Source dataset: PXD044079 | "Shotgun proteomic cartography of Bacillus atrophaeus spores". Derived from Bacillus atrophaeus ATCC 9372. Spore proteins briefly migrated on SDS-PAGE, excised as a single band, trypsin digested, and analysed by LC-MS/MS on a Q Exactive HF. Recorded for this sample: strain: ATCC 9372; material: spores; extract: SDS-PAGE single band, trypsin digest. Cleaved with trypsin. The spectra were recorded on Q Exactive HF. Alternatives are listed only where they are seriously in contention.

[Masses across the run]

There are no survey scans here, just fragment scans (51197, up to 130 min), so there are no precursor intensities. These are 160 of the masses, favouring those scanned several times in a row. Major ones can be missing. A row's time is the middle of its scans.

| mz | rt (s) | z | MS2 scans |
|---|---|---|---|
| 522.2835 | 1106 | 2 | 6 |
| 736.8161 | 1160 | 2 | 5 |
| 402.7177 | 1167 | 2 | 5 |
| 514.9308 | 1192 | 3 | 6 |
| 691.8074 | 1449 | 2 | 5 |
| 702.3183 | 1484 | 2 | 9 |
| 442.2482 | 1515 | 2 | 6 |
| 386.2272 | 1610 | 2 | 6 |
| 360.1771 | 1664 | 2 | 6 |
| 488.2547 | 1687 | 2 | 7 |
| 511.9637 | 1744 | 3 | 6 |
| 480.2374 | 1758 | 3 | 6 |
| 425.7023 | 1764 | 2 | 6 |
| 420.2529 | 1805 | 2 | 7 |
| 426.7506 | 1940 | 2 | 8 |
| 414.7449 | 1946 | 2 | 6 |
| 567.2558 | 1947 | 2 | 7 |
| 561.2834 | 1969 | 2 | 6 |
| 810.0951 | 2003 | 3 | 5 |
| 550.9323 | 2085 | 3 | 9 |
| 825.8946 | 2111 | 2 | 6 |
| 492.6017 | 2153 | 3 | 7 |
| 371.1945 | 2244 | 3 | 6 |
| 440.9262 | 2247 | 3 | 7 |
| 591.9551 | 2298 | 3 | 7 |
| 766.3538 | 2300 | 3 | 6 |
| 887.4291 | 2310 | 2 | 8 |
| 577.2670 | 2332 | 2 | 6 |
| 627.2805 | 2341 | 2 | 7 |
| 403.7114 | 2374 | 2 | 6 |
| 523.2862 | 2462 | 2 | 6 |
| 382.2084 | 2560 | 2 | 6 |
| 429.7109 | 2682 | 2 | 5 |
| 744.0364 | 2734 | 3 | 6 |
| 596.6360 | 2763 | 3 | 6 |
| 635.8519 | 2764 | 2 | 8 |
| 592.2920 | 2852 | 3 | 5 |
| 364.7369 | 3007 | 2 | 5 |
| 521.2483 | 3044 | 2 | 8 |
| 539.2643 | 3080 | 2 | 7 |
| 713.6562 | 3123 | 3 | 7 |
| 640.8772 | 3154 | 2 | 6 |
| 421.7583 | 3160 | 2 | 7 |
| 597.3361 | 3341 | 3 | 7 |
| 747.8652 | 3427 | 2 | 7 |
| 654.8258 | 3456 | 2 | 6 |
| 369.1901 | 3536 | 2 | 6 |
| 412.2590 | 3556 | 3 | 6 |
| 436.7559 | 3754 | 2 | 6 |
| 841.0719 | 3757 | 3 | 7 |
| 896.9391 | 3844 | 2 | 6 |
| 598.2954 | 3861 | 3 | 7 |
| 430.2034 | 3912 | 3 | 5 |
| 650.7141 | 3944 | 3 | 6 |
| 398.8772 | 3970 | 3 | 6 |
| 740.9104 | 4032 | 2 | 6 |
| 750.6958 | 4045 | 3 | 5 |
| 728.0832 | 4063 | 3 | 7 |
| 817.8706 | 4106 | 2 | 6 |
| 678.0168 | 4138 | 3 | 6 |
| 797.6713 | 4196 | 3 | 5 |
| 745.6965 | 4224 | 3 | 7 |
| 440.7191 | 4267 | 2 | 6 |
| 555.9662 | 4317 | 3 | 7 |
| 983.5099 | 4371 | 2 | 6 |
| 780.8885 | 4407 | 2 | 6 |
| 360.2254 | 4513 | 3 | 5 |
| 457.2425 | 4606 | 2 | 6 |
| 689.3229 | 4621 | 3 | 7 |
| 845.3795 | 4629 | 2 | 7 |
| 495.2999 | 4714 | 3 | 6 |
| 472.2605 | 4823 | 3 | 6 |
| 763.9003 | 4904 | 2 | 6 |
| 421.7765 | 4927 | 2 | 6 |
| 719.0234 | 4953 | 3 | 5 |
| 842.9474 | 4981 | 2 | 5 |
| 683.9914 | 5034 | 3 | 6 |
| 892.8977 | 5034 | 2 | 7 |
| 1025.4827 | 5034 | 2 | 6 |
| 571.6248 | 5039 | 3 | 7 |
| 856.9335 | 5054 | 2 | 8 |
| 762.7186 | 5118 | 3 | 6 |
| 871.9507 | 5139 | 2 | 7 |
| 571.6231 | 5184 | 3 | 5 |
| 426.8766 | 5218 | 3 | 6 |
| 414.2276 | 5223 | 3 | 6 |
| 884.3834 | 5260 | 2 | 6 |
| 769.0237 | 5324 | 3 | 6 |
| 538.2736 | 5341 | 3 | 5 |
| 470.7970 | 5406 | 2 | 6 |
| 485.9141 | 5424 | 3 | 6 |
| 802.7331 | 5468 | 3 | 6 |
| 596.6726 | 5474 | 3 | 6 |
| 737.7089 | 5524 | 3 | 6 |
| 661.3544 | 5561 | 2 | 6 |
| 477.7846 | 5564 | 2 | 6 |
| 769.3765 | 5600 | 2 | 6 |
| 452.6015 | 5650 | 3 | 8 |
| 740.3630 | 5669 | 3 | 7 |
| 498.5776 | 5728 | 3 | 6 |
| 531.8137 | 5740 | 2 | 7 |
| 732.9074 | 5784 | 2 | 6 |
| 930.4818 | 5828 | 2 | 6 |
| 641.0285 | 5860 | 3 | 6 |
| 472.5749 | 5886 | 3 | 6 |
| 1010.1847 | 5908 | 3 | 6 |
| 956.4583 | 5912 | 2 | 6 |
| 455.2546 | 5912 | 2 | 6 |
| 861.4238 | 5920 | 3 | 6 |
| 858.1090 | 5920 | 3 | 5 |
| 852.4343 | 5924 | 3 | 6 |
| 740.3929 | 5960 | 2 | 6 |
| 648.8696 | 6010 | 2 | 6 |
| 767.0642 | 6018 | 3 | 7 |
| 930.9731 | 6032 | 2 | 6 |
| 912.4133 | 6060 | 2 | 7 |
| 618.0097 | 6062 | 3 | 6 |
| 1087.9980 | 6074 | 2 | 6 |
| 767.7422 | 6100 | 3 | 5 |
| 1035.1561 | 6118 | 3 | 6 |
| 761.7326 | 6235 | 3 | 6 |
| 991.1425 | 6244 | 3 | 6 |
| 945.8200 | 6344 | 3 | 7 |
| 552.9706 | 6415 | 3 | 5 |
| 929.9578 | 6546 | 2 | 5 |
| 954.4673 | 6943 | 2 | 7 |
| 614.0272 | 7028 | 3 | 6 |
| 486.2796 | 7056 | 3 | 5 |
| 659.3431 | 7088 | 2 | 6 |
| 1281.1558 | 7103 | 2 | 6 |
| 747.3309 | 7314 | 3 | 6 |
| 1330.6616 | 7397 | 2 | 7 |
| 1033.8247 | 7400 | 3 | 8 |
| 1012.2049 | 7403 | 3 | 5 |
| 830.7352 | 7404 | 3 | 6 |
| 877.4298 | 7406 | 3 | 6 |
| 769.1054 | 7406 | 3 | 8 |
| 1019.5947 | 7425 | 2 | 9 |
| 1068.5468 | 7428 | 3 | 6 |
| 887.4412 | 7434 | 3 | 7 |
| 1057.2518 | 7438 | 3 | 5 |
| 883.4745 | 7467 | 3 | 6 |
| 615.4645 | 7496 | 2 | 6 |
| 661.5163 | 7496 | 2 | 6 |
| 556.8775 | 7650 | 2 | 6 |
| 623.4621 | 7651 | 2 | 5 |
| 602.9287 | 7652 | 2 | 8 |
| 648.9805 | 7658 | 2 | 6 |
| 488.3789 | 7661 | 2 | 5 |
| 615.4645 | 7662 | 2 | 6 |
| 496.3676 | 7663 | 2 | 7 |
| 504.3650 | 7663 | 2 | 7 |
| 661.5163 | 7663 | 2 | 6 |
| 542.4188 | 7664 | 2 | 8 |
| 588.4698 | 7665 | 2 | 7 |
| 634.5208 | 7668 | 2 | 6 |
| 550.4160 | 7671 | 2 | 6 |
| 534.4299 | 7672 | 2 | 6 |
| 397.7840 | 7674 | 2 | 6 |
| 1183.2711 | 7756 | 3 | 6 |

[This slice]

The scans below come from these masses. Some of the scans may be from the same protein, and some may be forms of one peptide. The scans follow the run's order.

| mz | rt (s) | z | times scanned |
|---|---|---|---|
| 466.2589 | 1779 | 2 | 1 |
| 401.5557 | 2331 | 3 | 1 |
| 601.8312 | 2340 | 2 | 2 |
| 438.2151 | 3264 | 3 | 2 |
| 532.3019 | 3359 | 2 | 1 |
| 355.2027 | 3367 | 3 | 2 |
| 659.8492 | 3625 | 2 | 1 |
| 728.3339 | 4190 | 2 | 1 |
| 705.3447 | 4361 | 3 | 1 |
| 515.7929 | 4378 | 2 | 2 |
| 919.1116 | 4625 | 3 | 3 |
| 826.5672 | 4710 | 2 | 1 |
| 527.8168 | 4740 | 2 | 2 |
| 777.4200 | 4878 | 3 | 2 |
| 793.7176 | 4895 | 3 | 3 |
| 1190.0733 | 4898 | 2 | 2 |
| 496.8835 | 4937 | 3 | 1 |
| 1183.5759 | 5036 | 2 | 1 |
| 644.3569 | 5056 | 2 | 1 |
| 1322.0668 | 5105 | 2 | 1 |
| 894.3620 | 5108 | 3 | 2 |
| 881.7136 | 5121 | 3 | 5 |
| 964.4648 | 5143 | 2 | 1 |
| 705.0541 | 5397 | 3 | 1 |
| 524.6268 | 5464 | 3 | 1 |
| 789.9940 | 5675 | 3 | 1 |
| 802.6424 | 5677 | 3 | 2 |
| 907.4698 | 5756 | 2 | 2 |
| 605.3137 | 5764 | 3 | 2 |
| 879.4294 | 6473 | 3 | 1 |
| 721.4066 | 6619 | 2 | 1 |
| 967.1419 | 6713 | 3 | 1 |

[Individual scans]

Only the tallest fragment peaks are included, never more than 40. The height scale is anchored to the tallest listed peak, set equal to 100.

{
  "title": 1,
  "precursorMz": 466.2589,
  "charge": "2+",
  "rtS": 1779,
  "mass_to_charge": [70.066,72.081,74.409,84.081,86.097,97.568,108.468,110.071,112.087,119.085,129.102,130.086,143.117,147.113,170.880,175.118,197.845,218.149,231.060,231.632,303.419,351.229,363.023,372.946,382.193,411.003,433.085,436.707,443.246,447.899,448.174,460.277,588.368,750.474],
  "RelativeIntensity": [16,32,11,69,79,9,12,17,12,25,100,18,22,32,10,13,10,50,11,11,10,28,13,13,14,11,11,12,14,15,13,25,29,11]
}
Fragment matches:
147.113,y(1)
218.149,y(2)
460.277,y(4)
588.368,y(5)
351.229,y(6)^2
231.060,b(2)
129.102,y(1)-18
130.086,y(1)-17
443.246,y(4)-17
84.081,K-17 immonium
86.097,L/I immonium
Assignment: DDIKIEAK
Probability correct: 99%
From: 7-cyano-7-deazaguanine synthase (queC, A0ABM5LVU9)

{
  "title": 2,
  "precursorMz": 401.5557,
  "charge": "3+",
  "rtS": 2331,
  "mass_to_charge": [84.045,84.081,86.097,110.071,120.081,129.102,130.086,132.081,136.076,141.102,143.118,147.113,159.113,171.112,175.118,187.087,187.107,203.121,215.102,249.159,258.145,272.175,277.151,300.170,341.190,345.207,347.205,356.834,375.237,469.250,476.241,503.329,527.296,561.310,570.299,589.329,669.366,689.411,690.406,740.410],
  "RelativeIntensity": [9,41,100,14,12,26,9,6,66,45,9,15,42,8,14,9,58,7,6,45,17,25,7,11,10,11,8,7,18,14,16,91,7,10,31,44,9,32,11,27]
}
Fragment matches:
147.113,y(1)
341.190,y(3)
469.250,y(5)
570.299,y(6)
669.366,y(7)
740.410,y(8)
277.151,b(2)
129.102,y(1)-18
130.086,y(1)-17
187.107,y(2)-17
249.159,a(2)
143.118,int(VA-28)
171.112,int(VA)
258.145,int(SVA)
84.081,K-17 immonium
86.097,L/I immonium
110.071,H immonium
136.076,Y immonium
Assignment: YISVAVTGAHGK
Probability correct: 99%
From: UDP-N-acetylmuramate--L-alanine ligase (murC, A0ABM5LZY5)

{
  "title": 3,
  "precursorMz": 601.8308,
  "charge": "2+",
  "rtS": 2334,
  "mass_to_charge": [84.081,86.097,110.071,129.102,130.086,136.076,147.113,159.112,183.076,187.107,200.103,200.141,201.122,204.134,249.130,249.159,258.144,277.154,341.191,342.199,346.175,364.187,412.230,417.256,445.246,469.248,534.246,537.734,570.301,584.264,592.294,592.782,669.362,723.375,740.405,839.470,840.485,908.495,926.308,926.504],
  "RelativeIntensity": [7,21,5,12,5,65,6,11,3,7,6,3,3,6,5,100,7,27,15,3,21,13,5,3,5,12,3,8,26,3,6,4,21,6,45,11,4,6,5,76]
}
The same neutral mass as scan 2, in a different charge state and at about the same time. The peaks in common include that scan's b(2), y(1), y(3), y(5), y(6), y(7) and y(8).
Fragment matches:
147.113,y(1)
204.134,y(2)
341.191,y(3)
412.230,y(4)
469.248,y(5)
570.301,y(6)
669.362,y(7)
740.405,y(8)
839.470,y(9)
926.504,y(10)
277.154,b(2)
364.187,b(3)
129.102,y(1)-18
130.086,y(1)-17
187.107,y(2)-17
723.375,y(8)-17
908.495,y(10)-18
346.175,b(3)-18
445.246,b(4)-18
249.159,a(2)
201.122,int(IS)
258.144,int(SVA)
84.081,K-17 immonium
86.097,L/I immonium
110.071,H immonium
136.076,Y immonium
Assignment: YISVAVTGAHGK
Probability correct: 99%
From: UDP-N-acetylmuramate--L-alanine ligase (murC, A0ABM5LZY5)

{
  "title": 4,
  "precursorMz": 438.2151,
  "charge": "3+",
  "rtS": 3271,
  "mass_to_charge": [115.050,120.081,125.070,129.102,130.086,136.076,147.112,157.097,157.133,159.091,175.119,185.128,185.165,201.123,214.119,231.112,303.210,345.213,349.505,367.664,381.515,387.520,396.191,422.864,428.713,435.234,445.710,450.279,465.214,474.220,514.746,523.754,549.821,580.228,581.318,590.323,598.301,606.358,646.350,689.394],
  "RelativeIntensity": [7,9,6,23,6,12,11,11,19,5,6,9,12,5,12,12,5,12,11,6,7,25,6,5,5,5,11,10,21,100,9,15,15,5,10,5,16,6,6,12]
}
Fragment matches: none made
Assignment: not identified

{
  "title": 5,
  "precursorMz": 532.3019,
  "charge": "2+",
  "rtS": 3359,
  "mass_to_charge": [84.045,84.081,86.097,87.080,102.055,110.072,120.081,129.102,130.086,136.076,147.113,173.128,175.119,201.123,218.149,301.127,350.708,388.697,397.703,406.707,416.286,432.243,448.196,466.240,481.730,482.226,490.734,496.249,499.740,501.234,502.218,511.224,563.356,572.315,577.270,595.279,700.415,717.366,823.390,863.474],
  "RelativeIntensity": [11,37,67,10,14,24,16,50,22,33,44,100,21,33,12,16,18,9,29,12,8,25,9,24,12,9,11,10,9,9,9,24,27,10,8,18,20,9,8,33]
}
Fragment matches:
147.113,y(1)
416.286,y(4)
563.356,y(5)
700.415,y(6)
350.708,y(6)^2
863.474,y(7)
432.243,y(7)^2
201.123,b(2)
129.102,y(1)-18
130.086,y(1)-17
173.128,a(2)
301.127,int(YH)
448.196,int(YHF)
84.081,K-17 immonium
86.097,L/I immonium
110.072,H immonium
120.081,F immonium
136.076,Y immonium
Assignment: TVYHFVGIK
Probability correct: 99%
From: UDP-N-acetylmuramate--L-alanine ligase (murC, A0ABM5LZY5)

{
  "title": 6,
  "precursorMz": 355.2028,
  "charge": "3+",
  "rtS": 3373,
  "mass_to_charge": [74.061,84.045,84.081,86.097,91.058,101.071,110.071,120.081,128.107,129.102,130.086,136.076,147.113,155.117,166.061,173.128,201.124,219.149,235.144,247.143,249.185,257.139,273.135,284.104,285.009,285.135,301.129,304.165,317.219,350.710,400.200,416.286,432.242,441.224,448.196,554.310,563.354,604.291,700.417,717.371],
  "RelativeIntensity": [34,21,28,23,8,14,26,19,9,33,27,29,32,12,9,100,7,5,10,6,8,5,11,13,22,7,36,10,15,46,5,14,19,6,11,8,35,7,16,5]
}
Same neutral mass as scan 5, in a different charge state and at about the same time. Recurring here: that scan's b(2), y(1), y(4), y(5), y(6), y(6)^2 and y(7)^2.
Fragment matches:
147.113,y(1)
74.061,y(1)^2
317.219,y(3)
416.286,y(4)
563.354,y(5)
700.417,y(6)
350.710,y(6)^2
432.242,y(7)^2
201.124,b(2)
129.102,y(1)-18
130.086,y(1)-17
173.128,a(2)
219.149,int(FV-28)
247.143,int(FV)
257.139,int(HF-28)
273.135,int(YH-28)
285.135,int(HF)
301.129,int(YH)
304.165,int(FVG)
400.200,int(VYH)
441.224,int(HFVG)
448.196,int(YHF)
84.081,K-17 immonium
86.097,L/I immonium
110.071,H immonium
120.081,F immonium
136.076,Y immonium
Assignment: TVYHFVGIK
Probability correct: 99%
From: UDP-N-acetylmuramate--L-alanine ligase (murC, A0ABM5LZY5)

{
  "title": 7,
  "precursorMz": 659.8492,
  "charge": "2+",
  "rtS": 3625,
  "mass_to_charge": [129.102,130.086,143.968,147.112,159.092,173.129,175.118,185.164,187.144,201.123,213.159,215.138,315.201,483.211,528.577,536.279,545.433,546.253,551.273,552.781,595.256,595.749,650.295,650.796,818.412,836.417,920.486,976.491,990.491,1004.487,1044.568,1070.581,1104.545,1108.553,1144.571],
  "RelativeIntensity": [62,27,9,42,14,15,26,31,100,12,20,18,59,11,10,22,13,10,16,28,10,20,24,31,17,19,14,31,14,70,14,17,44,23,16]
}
Fragment matches:
147.112,y(1)
315.201,y(3)
1104.545,y(9)
552.781,y(9)^2
215.138,b(2)
818.412,b(7)
1004.487,b(8)
551.273,b(9)^2
129.102,y(1)-18
130.086,y(1)-17
201.123,y(2)-17
187.144,a(2)
976.491,a(8)
159.092,W immonium
Assignment: TINGERFWPAK
Probability correct: 99%
From: Cell wall hydrolase (BATR1942_19960, A0ABM5M444)

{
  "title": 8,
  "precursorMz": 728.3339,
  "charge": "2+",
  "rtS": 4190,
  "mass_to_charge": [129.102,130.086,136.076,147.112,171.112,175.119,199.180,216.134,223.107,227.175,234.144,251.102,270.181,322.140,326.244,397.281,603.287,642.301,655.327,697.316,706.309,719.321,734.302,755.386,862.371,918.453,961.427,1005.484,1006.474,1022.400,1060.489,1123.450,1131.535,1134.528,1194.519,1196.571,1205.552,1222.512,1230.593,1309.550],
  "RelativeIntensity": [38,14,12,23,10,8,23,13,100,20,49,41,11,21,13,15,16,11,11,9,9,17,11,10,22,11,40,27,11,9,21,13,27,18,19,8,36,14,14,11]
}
Fragment matches: none made
Assignment: no confident match
Several fragments fit a peptide of similar m/z: LIVAVVQDQDSNR/2 at m/z 728.89, with y(1) 175.119, b(2) 227.175, b(3) 326.244, b(4) 397.281, y(6) 734.302, y(7) 862.371, y(8) 961.427, y(10) 1131.535

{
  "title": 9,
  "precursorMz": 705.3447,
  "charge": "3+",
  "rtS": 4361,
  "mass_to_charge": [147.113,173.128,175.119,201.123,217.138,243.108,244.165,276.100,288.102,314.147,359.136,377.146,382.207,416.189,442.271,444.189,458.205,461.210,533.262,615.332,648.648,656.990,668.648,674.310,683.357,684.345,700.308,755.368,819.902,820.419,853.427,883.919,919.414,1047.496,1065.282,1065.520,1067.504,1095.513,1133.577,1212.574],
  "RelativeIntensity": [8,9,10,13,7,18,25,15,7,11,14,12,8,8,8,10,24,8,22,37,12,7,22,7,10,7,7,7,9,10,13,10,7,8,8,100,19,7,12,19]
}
Fragment matches:
147.113,y(1)
615.332,y(5)
853.427,y(7)
1065.520,y(9)
533.262,y(9)^2
1212.574,y(10)
819.902,y(15)^2
276.100,b(3)
377.146,b(4)
1047.496,y(9)-18
359.136,b(4)-18
458.205,b(5)-18
173.128,int(TV-28)
201.123,int(TV)
243.108,int(AGN)
314.147,int(AGNA)
Assignment: AGM(+15.99)TVIAGNAFPDTHPEIEK
Probability correct: 90%
From: UDP-N-acetylmuramate--L-alanine ligase (murC, A0ABM5LZY5)

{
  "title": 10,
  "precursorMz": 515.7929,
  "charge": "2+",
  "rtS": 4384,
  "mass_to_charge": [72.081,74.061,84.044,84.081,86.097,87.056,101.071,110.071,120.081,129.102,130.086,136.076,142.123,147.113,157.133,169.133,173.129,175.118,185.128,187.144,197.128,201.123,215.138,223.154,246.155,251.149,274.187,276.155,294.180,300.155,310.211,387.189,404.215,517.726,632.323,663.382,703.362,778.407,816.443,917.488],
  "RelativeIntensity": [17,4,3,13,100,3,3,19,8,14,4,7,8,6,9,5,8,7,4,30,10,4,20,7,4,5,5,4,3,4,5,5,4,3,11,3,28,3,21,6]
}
Fragment matches:
147.113,y(1)
276.155,y(2)
404.215,y(3)
632.323,y(5)
703.362,y(6)
816.443,y(7)
917.488,y(8)
215.138,b(2)
129.102,y(1)-18
130.086,y(1)-17
387.189,y(3)-17
197.128,b(2)-18
310.211,b(3)-18
187.144,a(2)
157.133,int(IA-28)
185.128,int(IA)
300.155,int(IAD)
74.061,T immonium
84.044,E-18 immonium
84.081,K-17 immonium
86.097,L/I immonium
101.071,Q immonium
Assignment: LTIADLQEK
Probability correct: 99%
From: UDP-N-acetylmuramate--L-alanine ligase (murC, A0ABM5LZY5)

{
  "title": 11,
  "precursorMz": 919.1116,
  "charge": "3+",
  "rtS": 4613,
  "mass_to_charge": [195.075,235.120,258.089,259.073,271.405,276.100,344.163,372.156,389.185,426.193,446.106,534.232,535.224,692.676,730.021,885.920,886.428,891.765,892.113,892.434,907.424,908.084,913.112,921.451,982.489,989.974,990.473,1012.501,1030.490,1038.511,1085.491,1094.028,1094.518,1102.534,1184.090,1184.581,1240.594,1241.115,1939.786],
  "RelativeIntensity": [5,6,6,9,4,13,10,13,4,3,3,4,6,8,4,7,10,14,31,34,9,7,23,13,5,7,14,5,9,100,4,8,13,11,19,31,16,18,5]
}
Fragment matches:
885.920,y(14)^2
921.451,y(15)^2
989.974,y(16)^2
1038.511,y(17)^2
1102.534,y(18)^2
1184.090,y(19)^2
1240.594,y(20)^2
276.100,b(2)
389.185,b(3)
1012.501,y(7)-17
1094.028,y(18)-17^2
258.089,b(2)-18
259.073,b(2)-17
372.156,b(3)-17
534.232,b(4)-18
535.224,b(4)-17
913.112,precursor-18^3
886.428,y(14)^2 13C
990.473,y(16)^2 13C
Assignment: QM(+15.99)IYQPHAFEAVTHGYFYQRPR
Probability correct: 90%
From: Cell wall hydrolase (BATR1942_19960, A0ABM5M444)

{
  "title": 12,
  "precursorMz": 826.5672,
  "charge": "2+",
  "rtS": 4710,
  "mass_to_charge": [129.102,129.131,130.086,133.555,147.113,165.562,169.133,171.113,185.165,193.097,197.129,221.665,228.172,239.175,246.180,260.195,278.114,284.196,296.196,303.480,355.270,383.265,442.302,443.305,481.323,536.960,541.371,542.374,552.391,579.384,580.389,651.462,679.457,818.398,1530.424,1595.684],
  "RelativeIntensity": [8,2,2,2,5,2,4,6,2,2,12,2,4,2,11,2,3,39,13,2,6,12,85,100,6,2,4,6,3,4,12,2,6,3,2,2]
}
Fragment matches: none made
Assignment: not identified

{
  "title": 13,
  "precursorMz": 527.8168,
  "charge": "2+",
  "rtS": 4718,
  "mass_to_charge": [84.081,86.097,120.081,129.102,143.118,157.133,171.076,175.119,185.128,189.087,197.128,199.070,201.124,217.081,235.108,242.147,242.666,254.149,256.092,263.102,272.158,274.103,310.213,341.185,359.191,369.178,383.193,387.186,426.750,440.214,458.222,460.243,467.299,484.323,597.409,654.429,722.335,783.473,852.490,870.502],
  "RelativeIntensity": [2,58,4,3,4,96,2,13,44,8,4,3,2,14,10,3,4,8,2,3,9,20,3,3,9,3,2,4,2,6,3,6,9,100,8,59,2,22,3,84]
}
Fragment matches:
175.119,y(1)
484.323,y(4)
597.409,y(5)
654.429,y(6)
783.473,y(7)
870.502,y(8)
185.128,b(2)
272.158,b(3)
458.222,b(5)
467.299,y(4)-17
852.490,y(8)-18
426.750,y(8)-18^2
254.149,b(3)-18
383.193,b(4)-18
440.214,b(5)-18
157.133,a(2)
189.087,int(SE-28)
197.128,int(PV)
199.070,int(SE-18)
201.124,int(LS)
217.081,int(SE)
256.092,int(SEG-18)
274.103,int(SEG)
310.213,int(IPV)
387.186,int(LSEG)
86.097,L/I immonium
Assignment: ALSEGIPVIR
Probability correct: 99%
From: UDP-N-acetylmuramate--L-alanine ligase (murC, A0ABM5LZY5)

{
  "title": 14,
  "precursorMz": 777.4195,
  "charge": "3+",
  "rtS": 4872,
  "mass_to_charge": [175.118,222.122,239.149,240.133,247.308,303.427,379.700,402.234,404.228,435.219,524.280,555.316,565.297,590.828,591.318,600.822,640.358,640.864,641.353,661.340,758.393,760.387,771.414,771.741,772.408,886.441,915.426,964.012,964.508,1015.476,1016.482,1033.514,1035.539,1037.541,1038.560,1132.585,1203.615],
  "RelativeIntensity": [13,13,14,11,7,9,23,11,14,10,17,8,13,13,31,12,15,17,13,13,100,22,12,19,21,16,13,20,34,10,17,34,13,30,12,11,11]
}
Fragment matches:
175.118,y(1)
524.280,y(4)
661.340,y(5)
758.393,y(6)
379.700,y(6)^2
886.441,y(7)
1033.514,y(8)
1132.585,y(9)
1203.615,y(10)
964.012,y(16)^2
1037.541,y(17)^2
404.228,b(3)
435.219,y(7)-17^2
1016.482,y(8)-17
239.149,b(2)-18
240.133,b(2)-17
590.828,b(10)-18^2
591.318,b(10)-17^2
640.358,b(11)-18^2
771.414,precursor-18^3
771.741,precursor-17^3
640.864,b(11)-18^2 13C
964.508,y(16)^2 13C
Assignment: QKFPEREIVAVFQPHTFTR
Probability correct: 99%
From: UDP-N-acetylmuramate--L-alanine ligase (murC, A0ABM5LZY5)

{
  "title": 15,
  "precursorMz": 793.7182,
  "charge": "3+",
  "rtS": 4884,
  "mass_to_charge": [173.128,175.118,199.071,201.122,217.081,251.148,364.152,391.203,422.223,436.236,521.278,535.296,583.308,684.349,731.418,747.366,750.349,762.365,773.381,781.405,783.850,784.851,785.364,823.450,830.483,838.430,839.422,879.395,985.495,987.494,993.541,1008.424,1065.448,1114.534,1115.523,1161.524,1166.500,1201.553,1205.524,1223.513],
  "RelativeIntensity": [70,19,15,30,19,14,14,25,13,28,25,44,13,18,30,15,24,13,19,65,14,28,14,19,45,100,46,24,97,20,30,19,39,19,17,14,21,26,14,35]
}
Fragment matches:
175.118,y(1)
521.278,y(4)
750.349,y(6)
879.395,y(7)
1008.424,y(8)
1065.448,y(9)
1166.500,y(10)
1223.513,y(11)
251.148,b(2)
436.236,b(4)
535.296,b(5)
731.418,b(7)
830.483,b(8)
993.541,b(9)
1205.524,y(11)-18
Assignment: IHANVPVVYYGTGEENDFQAR
Probability correct: 99%
From: UDP-N-acetylmuramate--L-alanine ligase (murC, A0ABM5LZY5)

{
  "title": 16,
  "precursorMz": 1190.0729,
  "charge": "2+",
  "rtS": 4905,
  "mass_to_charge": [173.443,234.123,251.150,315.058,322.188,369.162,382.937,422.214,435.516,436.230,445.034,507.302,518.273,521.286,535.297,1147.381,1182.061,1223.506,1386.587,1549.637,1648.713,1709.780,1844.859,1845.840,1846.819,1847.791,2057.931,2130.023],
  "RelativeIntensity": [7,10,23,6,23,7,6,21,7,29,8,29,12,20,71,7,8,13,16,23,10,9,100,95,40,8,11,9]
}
Same neutral mass as scan 15, in a different charge state and at about the same time. Recurring here: that scan's b(2), b(4), b(5), y(4) and y(11).
Fragment matches:
521.286,y(4)
1223.506,y(11)
1386.587,y(12)
1549.637,y(13)
1648.713,y(14)
1844.859,y(16)
2057.931,y(18)
251.150,b(2)
322.188,b(3)
436.230,b(4)
535.297,b(5)
518.273,b(5)-17
507.302,a(5)
422.214,int(HANV)
Assignment: IHANVPVVYYGTGEENDFQAR
Probability correct: 90%
From: UDP-N-acetylmuramate--L-alanine ligase (murC, A0ABM5LZY5)

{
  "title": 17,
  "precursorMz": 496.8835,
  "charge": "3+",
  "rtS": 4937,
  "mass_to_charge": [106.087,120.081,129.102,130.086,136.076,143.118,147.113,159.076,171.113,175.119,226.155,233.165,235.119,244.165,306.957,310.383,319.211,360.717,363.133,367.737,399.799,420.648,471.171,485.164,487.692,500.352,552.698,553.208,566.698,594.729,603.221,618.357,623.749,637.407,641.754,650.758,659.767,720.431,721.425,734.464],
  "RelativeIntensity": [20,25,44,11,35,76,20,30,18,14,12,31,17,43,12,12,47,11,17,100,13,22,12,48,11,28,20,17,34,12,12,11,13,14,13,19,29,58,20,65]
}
Fragment matches:
147.113,y(1)
244.165,y(2)
487.692,y(8)^2
603.221,y(10)^2
659.767,y(11)^2
171.113,b(2)
129.102,y(1)-18
130.086,y(1)-17
226.155,y(2)-18
650.758,y(11)-18^2
143.118,a(2)
136.076,Y immonium
Assignment: GIIAC(+57.02)GDDEYLPK with a calcium ion in place of two protons (+37.947 Da) (unlocalised)
Probability correct: 40%
From: UDP-N-acetylmuramate--L-alanine ligase (murC, A0ABM5LZY5), if the peptide is right

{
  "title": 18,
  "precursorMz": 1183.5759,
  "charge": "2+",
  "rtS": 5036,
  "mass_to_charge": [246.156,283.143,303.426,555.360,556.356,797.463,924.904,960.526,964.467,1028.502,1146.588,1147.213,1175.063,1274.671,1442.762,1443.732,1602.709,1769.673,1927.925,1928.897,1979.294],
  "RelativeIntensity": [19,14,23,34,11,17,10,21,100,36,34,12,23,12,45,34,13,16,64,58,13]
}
Fragment matches:
246.156,y(2)
555.360,y(5)
797.463,y(7)
960.526,y(8)
1274.671,y(10)
1442.762,y(12)
1927.925,y(17)
964.467,y(17)^2
1028.502,y(18)^2
283.143,a(2)
1175.063,precursor-17^2
Assignment: YFKPGGNC(+57.02)PAQWYNQPLVAR
Probability correct: 90%
From: Cell wall hydrolase (BATR1942_19960, A0ABM5M444)

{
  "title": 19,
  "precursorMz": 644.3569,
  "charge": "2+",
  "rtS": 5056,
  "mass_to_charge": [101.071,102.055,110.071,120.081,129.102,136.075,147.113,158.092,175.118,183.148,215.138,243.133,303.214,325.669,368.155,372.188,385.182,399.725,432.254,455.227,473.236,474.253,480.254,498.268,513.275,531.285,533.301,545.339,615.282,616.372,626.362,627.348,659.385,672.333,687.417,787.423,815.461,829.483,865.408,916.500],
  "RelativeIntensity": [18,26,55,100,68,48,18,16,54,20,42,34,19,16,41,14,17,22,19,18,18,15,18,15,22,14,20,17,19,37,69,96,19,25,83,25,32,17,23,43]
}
Fragment matches:
175.118,y(1)
303.214,y(2)
432.254,y(3)
545.339,y(4)
616.372,y(5)
687.417,y(6)
815.461,y(7)
916.500,y(8)
372.188,b(3)
473.236,b(4)
672.333,b(6)
158.092,y(1)-17
399.725,y(7)-17^2
455.227,b(4)-18
101.071,Q immonium
102.055,E immonium
120.081,F immonium
Assignment: (-17.03)-QIFTQAALEKR
Probability correct: 99%
From: UDP-N-acetylmuramate--L-alanine ligase (murC, A0ABM5LZY5)

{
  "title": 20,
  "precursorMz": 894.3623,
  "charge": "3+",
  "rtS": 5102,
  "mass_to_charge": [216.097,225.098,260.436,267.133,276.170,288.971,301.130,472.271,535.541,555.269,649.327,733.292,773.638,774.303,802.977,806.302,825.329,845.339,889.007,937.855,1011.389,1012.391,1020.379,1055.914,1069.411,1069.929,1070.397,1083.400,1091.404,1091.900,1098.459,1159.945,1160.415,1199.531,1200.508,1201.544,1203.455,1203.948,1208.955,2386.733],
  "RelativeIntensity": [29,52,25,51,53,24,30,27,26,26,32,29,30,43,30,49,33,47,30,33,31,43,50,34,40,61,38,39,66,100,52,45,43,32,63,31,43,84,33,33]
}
Fragment matches:
267.133,y(2)
1159.945,y(18)^2
1203.455,y(19)^2
845.339,y(20)^3
276.170,b(2)
1069.411,b(17)^2
1011.389,b(16)-17^2
1203.948,y(19)^2 13C
Assignment: FKSHC(+57.02)FYQPTAETC(+57.02)ENVYNTF plus a calcium ion in place of two protons (+37.947 Da), site not determined
Probability correct: 40%
From: Cell wall hydrolase (BATR1942_19960, A0ABM5M444), if the peptide is right

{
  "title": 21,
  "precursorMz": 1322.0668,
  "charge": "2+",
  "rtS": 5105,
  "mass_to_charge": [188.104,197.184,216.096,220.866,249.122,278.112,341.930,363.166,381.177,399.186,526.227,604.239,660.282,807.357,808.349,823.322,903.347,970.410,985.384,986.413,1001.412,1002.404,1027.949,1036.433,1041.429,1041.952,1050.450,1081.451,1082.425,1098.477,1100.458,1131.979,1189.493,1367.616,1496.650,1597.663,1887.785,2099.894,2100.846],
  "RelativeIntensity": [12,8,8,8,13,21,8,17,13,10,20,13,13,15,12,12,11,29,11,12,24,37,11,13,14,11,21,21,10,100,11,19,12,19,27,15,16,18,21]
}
Fragment matches:
381.177,y(3)
660.282,b(5)
807.357,b(6)
970.410,b(7)
1098.477,b(8)
1367.616,b(11)
1496.650,b(12)
2099.894,b(17)
1050.450,b(17)^2
1131.979,b(18)^2
249.122,y(2)-18
363.166,y(3)-18
526.227,y(4)-18
1081.451,b(8)-17
1041.429,b(17)-18^2
1041.952,b(17)-17^2
188.104,int(NT-28)
216.096,int(NT)
278.112,int(YN)
399.186,int(PTAE)
Assignment: FKSHC(+57.02)FYQPTAETC(+57.02)ENVYNTF
Probability correct: 90%
From: Cell wall hydrolase (BATR1942_19960, A0ABM5M444)

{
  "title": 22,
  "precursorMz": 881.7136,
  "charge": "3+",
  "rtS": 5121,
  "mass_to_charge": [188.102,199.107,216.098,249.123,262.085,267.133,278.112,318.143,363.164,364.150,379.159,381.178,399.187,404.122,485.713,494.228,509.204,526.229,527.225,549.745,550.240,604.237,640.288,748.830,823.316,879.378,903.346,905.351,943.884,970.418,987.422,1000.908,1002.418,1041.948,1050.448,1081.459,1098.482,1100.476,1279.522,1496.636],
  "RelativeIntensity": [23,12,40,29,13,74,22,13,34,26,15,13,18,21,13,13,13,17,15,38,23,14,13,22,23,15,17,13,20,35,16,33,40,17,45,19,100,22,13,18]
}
The same neutral mass as scan 21, in a different charge state and at about the same time. Recurring here: that scan's b(7), b(8), b(12), b(17)^2 and y(3).
Fragment matches:
267.133,y(2)
381.178,y(3)
970.418,b(7)
485.713,b(7)^2
1098.482,b(8)
549.745,b(8)^2
1496.636,b(12)
748.830,b(12)^2
879.378,b(14)^2
943.884,b(15)^2
1000.908,b(16)^2
1050.448,b(17)^2
249.123,y(2)-18
363.164,y(3)-18
364.150,y(3)-17
526.229,y(4)-18
1081.459,b(8)-17
640.288,b(10)-17^2
1041.948,b(17)-17^2
188.102,int(NT-28)
199.107,int(PT)
216.098,int(NT)
262.085,int(TC(+57.02))
278.112,int(YN)
379.159,int(YNT)
399.187,int(PTAE)
404.122,int(C(+57.02)EN)
Assignment: FKSHC(+57.02)FYQPTAETC(+57.02)ENVYNTF
Probability correct: 90%
From: Cell wall hydrolase (BATR1942_19960, A0ABM5M444)

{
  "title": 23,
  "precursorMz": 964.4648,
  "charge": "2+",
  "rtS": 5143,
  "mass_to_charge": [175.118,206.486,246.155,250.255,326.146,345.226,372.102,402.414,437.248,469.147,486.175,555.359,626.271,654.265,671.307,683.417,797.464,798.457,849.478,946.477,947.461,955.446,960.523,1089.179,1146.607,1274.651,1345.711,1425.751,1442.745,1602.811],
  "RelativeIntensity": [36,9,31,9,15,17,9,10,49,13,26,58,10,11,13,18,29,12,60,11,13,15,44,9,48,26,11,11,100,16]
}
Relative to scan 18, the neutral mass is about 438.22 Da lighter. Recurring here: that scan's y(2), y(5), y(7), y(8), y(10) and y(12).
Fragment matches:
175.118,y(1)
246.155,y(2)
345.226,y(3)
555.359,y(5)
683.417,y(6)
797.464,y(7)
960.523,y(8)
1146.607,y(9)
1274.651,y(10)
1345.711,y(11)
1442.745,y(12)
1602.811,y(13)
326.146,b(4)
486.175,b(5)
654.265,b(7)
1425.751,y(12)-17
469.147,b(5)-17
626.271,a(7)
955.446,precursor-18^2
Assignment: PGGNC(+57.02)PAQWYNQPLVAR
Probability correct: 99%
From: Cell wall hydrolase (BATR1942_19960, A0ABM5M444)

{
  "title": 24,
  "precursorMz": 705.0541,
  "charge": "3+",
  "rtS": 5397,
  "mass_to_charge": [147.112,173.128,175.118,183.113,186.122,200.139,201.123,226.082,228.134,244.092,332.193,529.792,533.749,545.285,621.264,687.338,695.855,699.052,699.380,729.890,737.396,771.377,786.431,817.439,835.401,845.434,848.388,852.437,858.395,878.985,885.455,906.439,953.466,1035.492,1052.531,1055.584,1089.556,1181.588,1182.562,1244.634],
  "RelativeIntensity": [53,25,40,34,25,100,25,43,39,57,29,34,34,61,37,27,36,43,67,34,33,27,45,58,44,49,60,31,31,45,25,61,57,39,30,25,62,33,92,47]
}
Fragment matches:
147.112,y(1)
332.193,y(3)
817.439,y(7)
529.792,y(9)^2
1244.634,y(11)
729.890,y(13)^2
786.431,y(14)^2
878.985,y(16)^2
244.092,b(2)
200.139,y(2)-18
201.123,y(2)-17
226.082,b(2)-18
699.052,precursor-18^3
699.380,precursor-17^3
Assignment: ENIGKLTIADLQEKIDNAK
Probability correct: 99%
From: UDP-N-acetylmuramate--L-alanine ligase (murC, A0ABM5LZY5)

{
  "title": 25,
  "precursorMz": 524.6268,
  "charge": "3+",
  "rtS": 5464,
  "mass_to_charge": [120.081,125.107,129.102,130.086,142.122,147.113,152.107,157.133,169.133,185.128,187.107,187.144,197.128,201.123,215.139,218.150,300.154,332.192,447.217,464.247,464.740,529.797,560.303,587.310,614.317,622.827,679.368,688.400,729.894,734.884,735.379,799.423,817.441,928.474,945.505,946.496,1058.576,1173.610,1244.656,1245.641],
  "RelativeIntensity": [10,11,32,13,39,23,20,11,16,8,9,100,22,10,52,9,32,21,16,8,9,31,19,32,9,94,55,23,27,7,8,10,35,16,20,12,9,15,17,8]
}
Against scan 24, this peptide measures about 541.28 Da lighter. Recurring here: that scan's y(1), y(3), y(7), y(9)^2, y(11) and y(13)^2.
Fragment matches:
147.113,y(1)
218.150,y(2)
332.192,y(3)
447.217,y(4)
560.303,y(5)
688.400,y(6)
817.441,y(7)
945.505,y(8)
1058.576,y(9)
529.797,y(9)^2
1173.610,y(10)
587.310,y(10)^2
1244.656,y(11)
622.827,y(11)^2
679.368,y(12)^2
729.894,y(13)^2
215.139,b(2)
129.102,y(1)-18
130.086,y(1)-17
201.123,y(2)-17
799.423,y(7)-18
928.474,y(8)-17
464.247,y(8)-18^2
464.740,y(8)-17^2
614.317,y(11)-17^2
197.128,b(2)-18
187.144,a(2)
157.133,int(IA-28)
185.128,int(IA)
300.154,int(IAD)
Assignment: LTIADLQEKIDNAK
Probability correct: 99%
From: UDP-N-acetylmuramate--L-alanine ligase (murC, A0ABM5LZY5)

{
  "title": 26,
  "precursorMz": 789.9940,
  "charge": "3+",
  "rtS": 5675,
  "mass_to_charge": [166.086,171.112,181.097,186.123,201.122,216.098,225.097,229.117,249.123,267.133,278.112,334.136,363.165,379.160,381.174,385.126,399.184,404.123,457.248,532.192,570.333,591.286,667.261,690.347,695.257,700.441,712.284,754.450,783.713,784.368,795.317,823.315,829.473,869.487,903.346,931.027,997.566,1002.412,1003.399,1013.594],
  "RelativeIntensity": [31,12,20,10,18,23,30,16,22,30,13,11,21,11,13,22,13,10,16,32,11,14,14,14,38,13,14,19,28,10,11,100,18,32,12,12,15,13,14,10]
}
Relative to scan 22, the neutral mass is about 275.16 Da lighter. The peaks in common include scan 22's y(2) and y(3). Moved by the same mass: that scan's b(7) to 695.257 (b(5) here), b(8) to 823.315 (b(6) here).
Fragment matches:
166.086,y(1)
267.133,y(2)
381.174,y(3)
225.097,b(2)
385.126,b(3)
532.192,b(4)
695.257,b(5)
823.315,b(6)
249.123,y(2)-18
363.165,y(3)-18
903.346,b(7)-17
1003.399,b(8)-18
667.261,a(5)
795.317,a(6)
216.098,int(NT)
278.112,int(YN)
379.160,int(YNT)
399.184,int(PTAE)
404.123,int(C(+57.02)EN)
Assignment: SHC(+57.02)FYQPTAETC(+57.02)ENVYNTF
Probability correct: 90%
From: Cell wall hydrolase (BATR1942_19960, A0ABM5M444)

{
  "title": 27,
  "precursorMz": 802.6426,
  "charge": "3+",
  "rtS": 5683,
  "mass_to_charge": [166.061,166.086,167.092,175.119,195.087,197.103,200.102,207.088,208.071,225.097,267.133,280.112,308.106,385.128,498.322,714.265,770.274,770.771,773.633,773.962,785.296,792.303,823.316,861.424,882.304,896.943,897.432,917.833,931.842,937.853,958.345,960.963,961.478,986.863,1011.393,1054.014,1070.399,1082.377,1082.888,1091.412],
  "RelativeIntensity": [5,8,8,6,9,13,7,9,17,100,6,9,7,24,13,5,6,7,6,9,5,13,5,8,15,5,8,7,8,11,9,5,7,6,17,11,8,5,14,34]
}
Fragment matches:
166.086,y(1)
267.133,y(2)
773.633,y(18)^3
225.097,b(2)
385.128,b(3)
823.316,b(6)
882.304,b(14)^2
931.842,b(15)^2
1070.399,b(17)^2
207.088,b(2)-18
197.103,a(2)
280.112,int(C(+57.02)F-28)
308.106,int(C(+57.02)F)
773.962,y(18)^3 13C
Assignment: SHC(+57.02)FYQPTAETC(+57.02)ENVYNTF + a calcium ion in place of two protons (+37.947 Da) (site open)
Probability correct: 40%
From: Cell wall hydrolase (BATR1942_19960, A0ABM5M444), if the peptide is right

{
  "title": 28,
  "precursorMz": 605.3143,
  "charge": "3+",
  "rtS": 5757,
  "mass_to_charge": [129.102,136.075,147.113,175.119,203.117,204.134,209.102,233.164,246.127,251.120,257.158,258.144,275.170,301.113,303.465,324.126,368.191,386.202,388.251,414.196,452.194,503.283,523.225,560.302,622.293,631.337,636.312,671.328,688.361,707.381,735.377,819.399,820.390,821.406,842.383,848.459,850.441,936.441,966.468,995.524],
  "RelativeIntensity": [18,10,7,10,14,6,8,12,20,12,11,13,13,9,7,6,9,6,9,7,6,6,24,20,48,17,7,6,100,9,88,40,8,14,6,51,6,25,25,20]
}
Fragment matches:
147.113,y(1)
275.170,y(2)
388.251,y(3)
503.283,y(4)
560.302,y(5)
631.337,y(6)
688.361,y(7)
819.399,y(8)
966.468,y(9)
209.102,b(2)
324.126,b(3)
523.225,b(5)
622.293,b(6)
735.377,b(7)
368.191,b(7)^2
848.459,b(8)
995.524,b(9)
129.102,y(1)-18
257.158,y(2)-18
258.144,y(2)-17
671.328,y(7)-17
707.381,a(7)
301.113,int(GAGD)
414.196,int(DQAV)
Assignment: AHDQAVLIFMGAGDIQK
Probability correct: 99%
From: UDP-N-acetylmuramate--L-alanine ligase (murC, A0ABM5LZY5)

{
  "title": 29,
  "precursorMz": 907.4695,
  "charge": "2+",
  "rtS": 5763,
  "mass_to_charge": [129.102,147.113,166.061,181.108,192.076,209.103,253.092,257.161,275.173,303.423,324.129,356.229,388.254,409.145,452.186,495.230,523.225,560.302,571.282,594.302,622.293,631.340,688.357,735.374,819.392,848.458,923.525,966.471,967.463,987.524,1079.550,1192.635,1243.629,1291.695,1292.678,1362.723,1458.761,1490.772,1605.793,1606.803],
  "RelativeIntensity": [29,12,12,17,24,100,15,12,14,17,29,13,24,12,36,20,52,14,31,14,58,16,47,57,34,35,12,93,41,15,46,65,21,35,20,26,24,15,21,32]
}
The same neutral mass as scan 28, at another charge and at about the same time. The peaks in common include that scan's y(1), y(2), y(3), y(5), y(6), y(7), y(8) and y(9).
Fragment matches:
147.113,y(1)
275.173,y(2)
388.254,y(3)
560.302,y(5)
631.340,y(6)
688.357,y(7)
819.392,y(8)
966.471,y(9)
1079.550,y(10)
1192.635,y(11)
1291.695,y(12)
1362.723,y(13)
209.103,b(2)
324.129,b(3)
452.186,b(4)
523.225,b(5)
622.293,b(6)
735.374,b(7)
848.458,b(8)
129.102,y(1)-18
257.161,y(2)-18
181.108,a(2)
495.230,a(5)
253.092,int(HD)
Assignment: AHDQAVLIFMGAGDIQK
Probability correct: 99%
From: UDP-N-acetylmuramate--L-alanine ligase (murC, A0ABM5LZY5)

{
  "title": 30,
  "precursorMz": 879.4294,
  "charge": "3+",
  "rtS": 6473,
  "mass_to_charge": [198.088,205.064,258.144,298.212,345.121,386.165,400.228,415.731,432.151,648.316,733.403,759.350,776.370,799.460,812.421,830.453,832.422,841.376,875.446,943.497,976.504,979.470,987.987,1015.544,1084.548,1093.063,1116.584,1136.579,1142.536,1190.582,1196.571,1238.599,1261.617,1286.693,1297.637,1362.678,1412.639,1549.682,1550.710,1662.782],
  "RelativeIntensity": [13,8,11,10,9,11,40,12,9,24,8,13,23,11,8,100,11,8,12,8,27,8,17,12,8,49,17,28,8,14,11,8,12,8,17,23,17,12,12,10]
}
Fragment matches:
648.316,y(6)
776.370,y(7)
875.446,y(8)
976.504,y(9)
1196.571,y(11)
1297.637,y(12)
1412.639,y(13)
1549.682,y(14)
1662.782,y(15)
987.987,y(18)^2
1093.063,y(20)^2
1136.579,y(21)^2
1238.599,y(23)^2
258.144,y(2)-18
759.350,y(7)-17
979.470,y(18)-17^2
1084.548,y(20)-17^2
198.088,b(3)-18
345.121,b(4)-18
386.165,b(5)-64
432.151,b(5)-18
841.376,b(9)-18
205.064,int(GM(+15.99))
Assignment: GTGM(+15.99)SPLAQILHDTGYTVQGSDIEK at M+2
Probability correct: 99%
From: UDP-N-acetylmuramate--L-alanine ligase (murC, A0ABM5LZY5)

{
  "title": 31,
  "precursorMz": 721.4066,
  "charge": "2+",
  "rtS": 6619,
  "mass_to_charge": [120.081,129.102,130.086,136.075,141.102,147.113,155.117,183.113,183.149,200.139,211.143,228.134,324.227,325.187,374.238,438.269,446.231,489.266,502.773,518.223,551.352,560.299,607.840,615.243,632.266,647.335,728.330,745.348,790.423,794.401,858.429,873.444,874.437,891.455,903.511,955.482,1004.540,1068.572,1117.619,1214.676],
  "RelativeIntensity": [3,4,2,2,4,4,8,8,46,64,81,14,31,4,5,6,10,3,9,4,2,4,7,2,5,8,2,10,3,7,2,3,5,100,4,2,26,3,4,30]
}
Fragment matches:
147.113,y(1)
374.238,y(3)
489.266,y(4)
560.299,y(5)
647.335,y(6)
794.401,y(7)
891.455,y(8)
446.231,y(8)^2
1004.540,y(9)
502.773,y(9)^2
1117.619,y(10)
1214.676,y(11)
607.840,y(11)^2
228.134,b(2)
325.187,b(3)
438.269,b(4)
551.352,b(5)
1068.572,b(10)
129.102,y(1)-18
130.086,y(1)-17
873.444,y(8)-18
200.139,a(2)
183.149,int(IP-28)
211.143,int(IP)
324.227,int(IPI)
518.223,int(PFSAD)
632.266,int(PFSADN)
120.081,F immonium
Assignment: NIPILPFSADNIK
Probability correct: 99%
From: UDP-N-acetylmuramate--L-alanine ligase (murC, A0ABM5LZY5)

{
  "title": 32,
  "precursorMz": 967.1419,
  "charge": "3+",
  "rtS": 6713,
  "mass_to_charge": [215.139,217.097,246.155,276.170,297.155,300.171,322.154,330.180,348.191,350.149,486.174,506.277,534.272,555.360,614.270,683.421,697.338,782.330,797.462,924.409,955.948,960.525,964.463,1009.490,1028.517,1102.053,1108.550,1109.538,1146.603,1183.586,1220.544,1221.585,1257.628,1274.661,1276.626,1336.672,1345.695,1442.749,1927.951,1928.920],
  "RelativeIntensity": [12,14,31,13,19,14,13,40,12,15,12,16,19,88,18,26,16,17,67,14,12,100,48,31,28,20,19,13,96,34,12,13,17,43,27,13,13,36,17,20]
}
Against scan 18, this peptide measures about 533.27 Da heavier. Shared peaks include scan 18's y(2), y(5), y(7), y(8), y(10), y(12), y(17)^2 and y(18)^2.
Fragment matches:
246.155,y(2)
555.360,y(5)
683.421,y(6)
797.462,y(7)
960.525,y(8)
1146.603,y(9)
1274.661,y(10)
1345.695,y(11)
1442.749,y(12)
964.463,y(17)^2
1028.517,y(18)^2
1102.053,y(19)^2
1276.626,y(21)^2
348.191,b(3)
534.272,b(4)
697.338,b(5)
1183.586,b(10)
1257.628,y(10)-17
955.948,y(17)-17^2
217.097,b(2)-18
330.180,b(3)-18
1108.550,b(9)-18
1109.538,b(9)-17
506.277,a(4)
276.170,int(FK)
297.155,int(PAQ)
300.171,int(LW)
322.154,int(WY-28)
350.149,int(WY)
486.174,int(PGGNC(+57.02))
Assignment: FSLWYFKPGGNC(+57.02)PAQWYNQPLVAR
Probability correct: 99%
From: Cell wall hydrolase (BATR1942_19960, A0ABM5M444)

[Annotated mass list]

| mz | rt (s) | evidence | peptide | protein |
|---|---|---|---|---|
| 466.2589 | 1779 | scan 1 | DDIKIEAK | queC |
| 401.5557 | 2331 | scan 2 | YISVAVTGAHGK | murC |
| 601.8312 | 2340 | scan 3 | YISVAVTGAHGK | murC |
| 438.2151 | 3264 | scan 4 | unknown | - |
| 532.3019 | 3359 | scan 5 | TVYHFVGIK | murC |
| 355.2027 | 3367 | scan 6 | TVYHFVGIK | murC |
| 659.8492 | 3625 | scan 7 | TINGERFWPAK | Cell wall hydrolase (A0ABM5M444) |
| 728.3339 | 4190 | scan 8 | unknown | - |
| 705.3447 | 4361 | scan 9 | AGM(+15.99)TVIAGNAFPDTHPEIEK | murC |
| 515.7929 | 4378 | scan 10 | LTIADLQEK | murC |
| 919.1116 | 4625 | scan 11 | QM(+15.99)IYQPHAFEAVTHGYFYQRPR | Cell wall hydrolase (A0ABM5M444) |
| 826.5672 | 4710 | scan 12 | unknown | - |
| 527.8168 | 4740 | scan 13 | ALSEGIPVIR | murC |
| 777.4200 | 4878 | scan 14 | QKFPEREIVAVFQPHTFTR | murC |
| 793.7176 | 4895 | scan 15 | IHANVPVVYYGTGEENDFQAR | murC |
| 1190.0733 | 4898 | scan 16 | IHANVPVVYYGTGEENDFQAR | murC |
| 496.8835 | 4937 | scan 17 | GIIAC(+57.02)GDDEYLPK + a calcium ion in place of two protons (+37.947 Da) (site open) (only a guess) | murC, if the peptide is right |
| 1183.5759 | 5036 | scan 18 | YFKPGGNC(+57.02)PAQWYNQPLVAR | Cell wall hydrolase (A0ABM5M444) |
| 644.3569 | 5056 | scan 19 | (-17.03)-QIFTQAALEKR | murC |
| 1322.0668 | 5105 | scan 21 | FKSHC(+57.02)FYQPTAETC(+57.02)ENVYNTF | Cell wall hydrolase (A0ABM5M444) |
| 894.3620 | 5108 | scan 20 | FKSHC(+57.02)FYQPTAETC(+57.02)ENVYNTF with a calcium ion in place of two protons (+37.947 Da); the site is not settled (only a guess) | Cell wall hydrolase (A0ABM5M444), if the peptide is right |
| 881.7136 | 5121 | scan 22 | FKSHC(+57.02)FYQPTAETC(+57.02)ENVYNTF | Cell wall hydrolase (A0ABM5M444) |
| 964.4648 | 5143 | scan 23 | PGGNC(+57.02)PAQWYNQPLVAR | Cell wall hydrolase (A0ABM5M444) |
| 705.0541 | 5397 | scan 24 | ENIGKLTIADLQEKIDNAK | murC |
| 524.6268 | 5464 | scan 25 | LTIADLQEKIDNAK | murC |
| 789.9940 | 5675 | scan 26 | SHC(+57.02)FYQPTAETC(+57.02)ENVYNTF | Cell wall hydrolase (A0ABM5M444) |
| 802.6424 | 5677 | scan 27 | SHC(+57.02)FYQPTAETC(+57.02)ENVYNTF and a calcium ion in place of two protons (+37.947 Da), position not fixed by the fragments (only a guess) | Cell wall hydrolase (A0ABM5M444), if the peptide is right |
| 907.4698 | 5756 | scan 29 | AHDQAVLIFMGAGDIQK | murC |
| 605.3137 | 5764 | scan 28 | AHDQAVLIFMGAGDIQK | murC |
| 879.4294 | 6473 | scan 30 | GTGM(+15.99)SPLAQILHDTGYTVQGSDIEK at M+2 | murC |
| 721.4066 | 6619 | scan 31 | NIPILPFSADNIK | murC |
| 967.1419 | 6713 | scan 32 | FSLWYFKPGGNC(+57.02)PAQWYNQPLVAR | Cell wall hydrolase (A0ABM5M444) |

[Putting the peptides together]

- Scans 2, 3, 5, 6, 9, 10, 13, 14, 15, 16, 19, 24, 25, 28, 29, 30 and 31: 13 peptides of UDP-N-acetylmuramate--L-alanine ligase (murC, A0ABM5LZY5). These scans cover residues 2-89, 101-112, 212-232, 329-347, 376-394 and 406-422 of its 432 residues. Scan 17 may belong here too.
- Scans 7, 11, 18, 21, 22, 23, 26 and 32: 7 peptides of Cell wall hydrolase (BATR1942_19960, A0ABM5M444). These scans cover residues 56-77 and 87-142 of its 142 residues. Scans 20 and 27 may belong here too.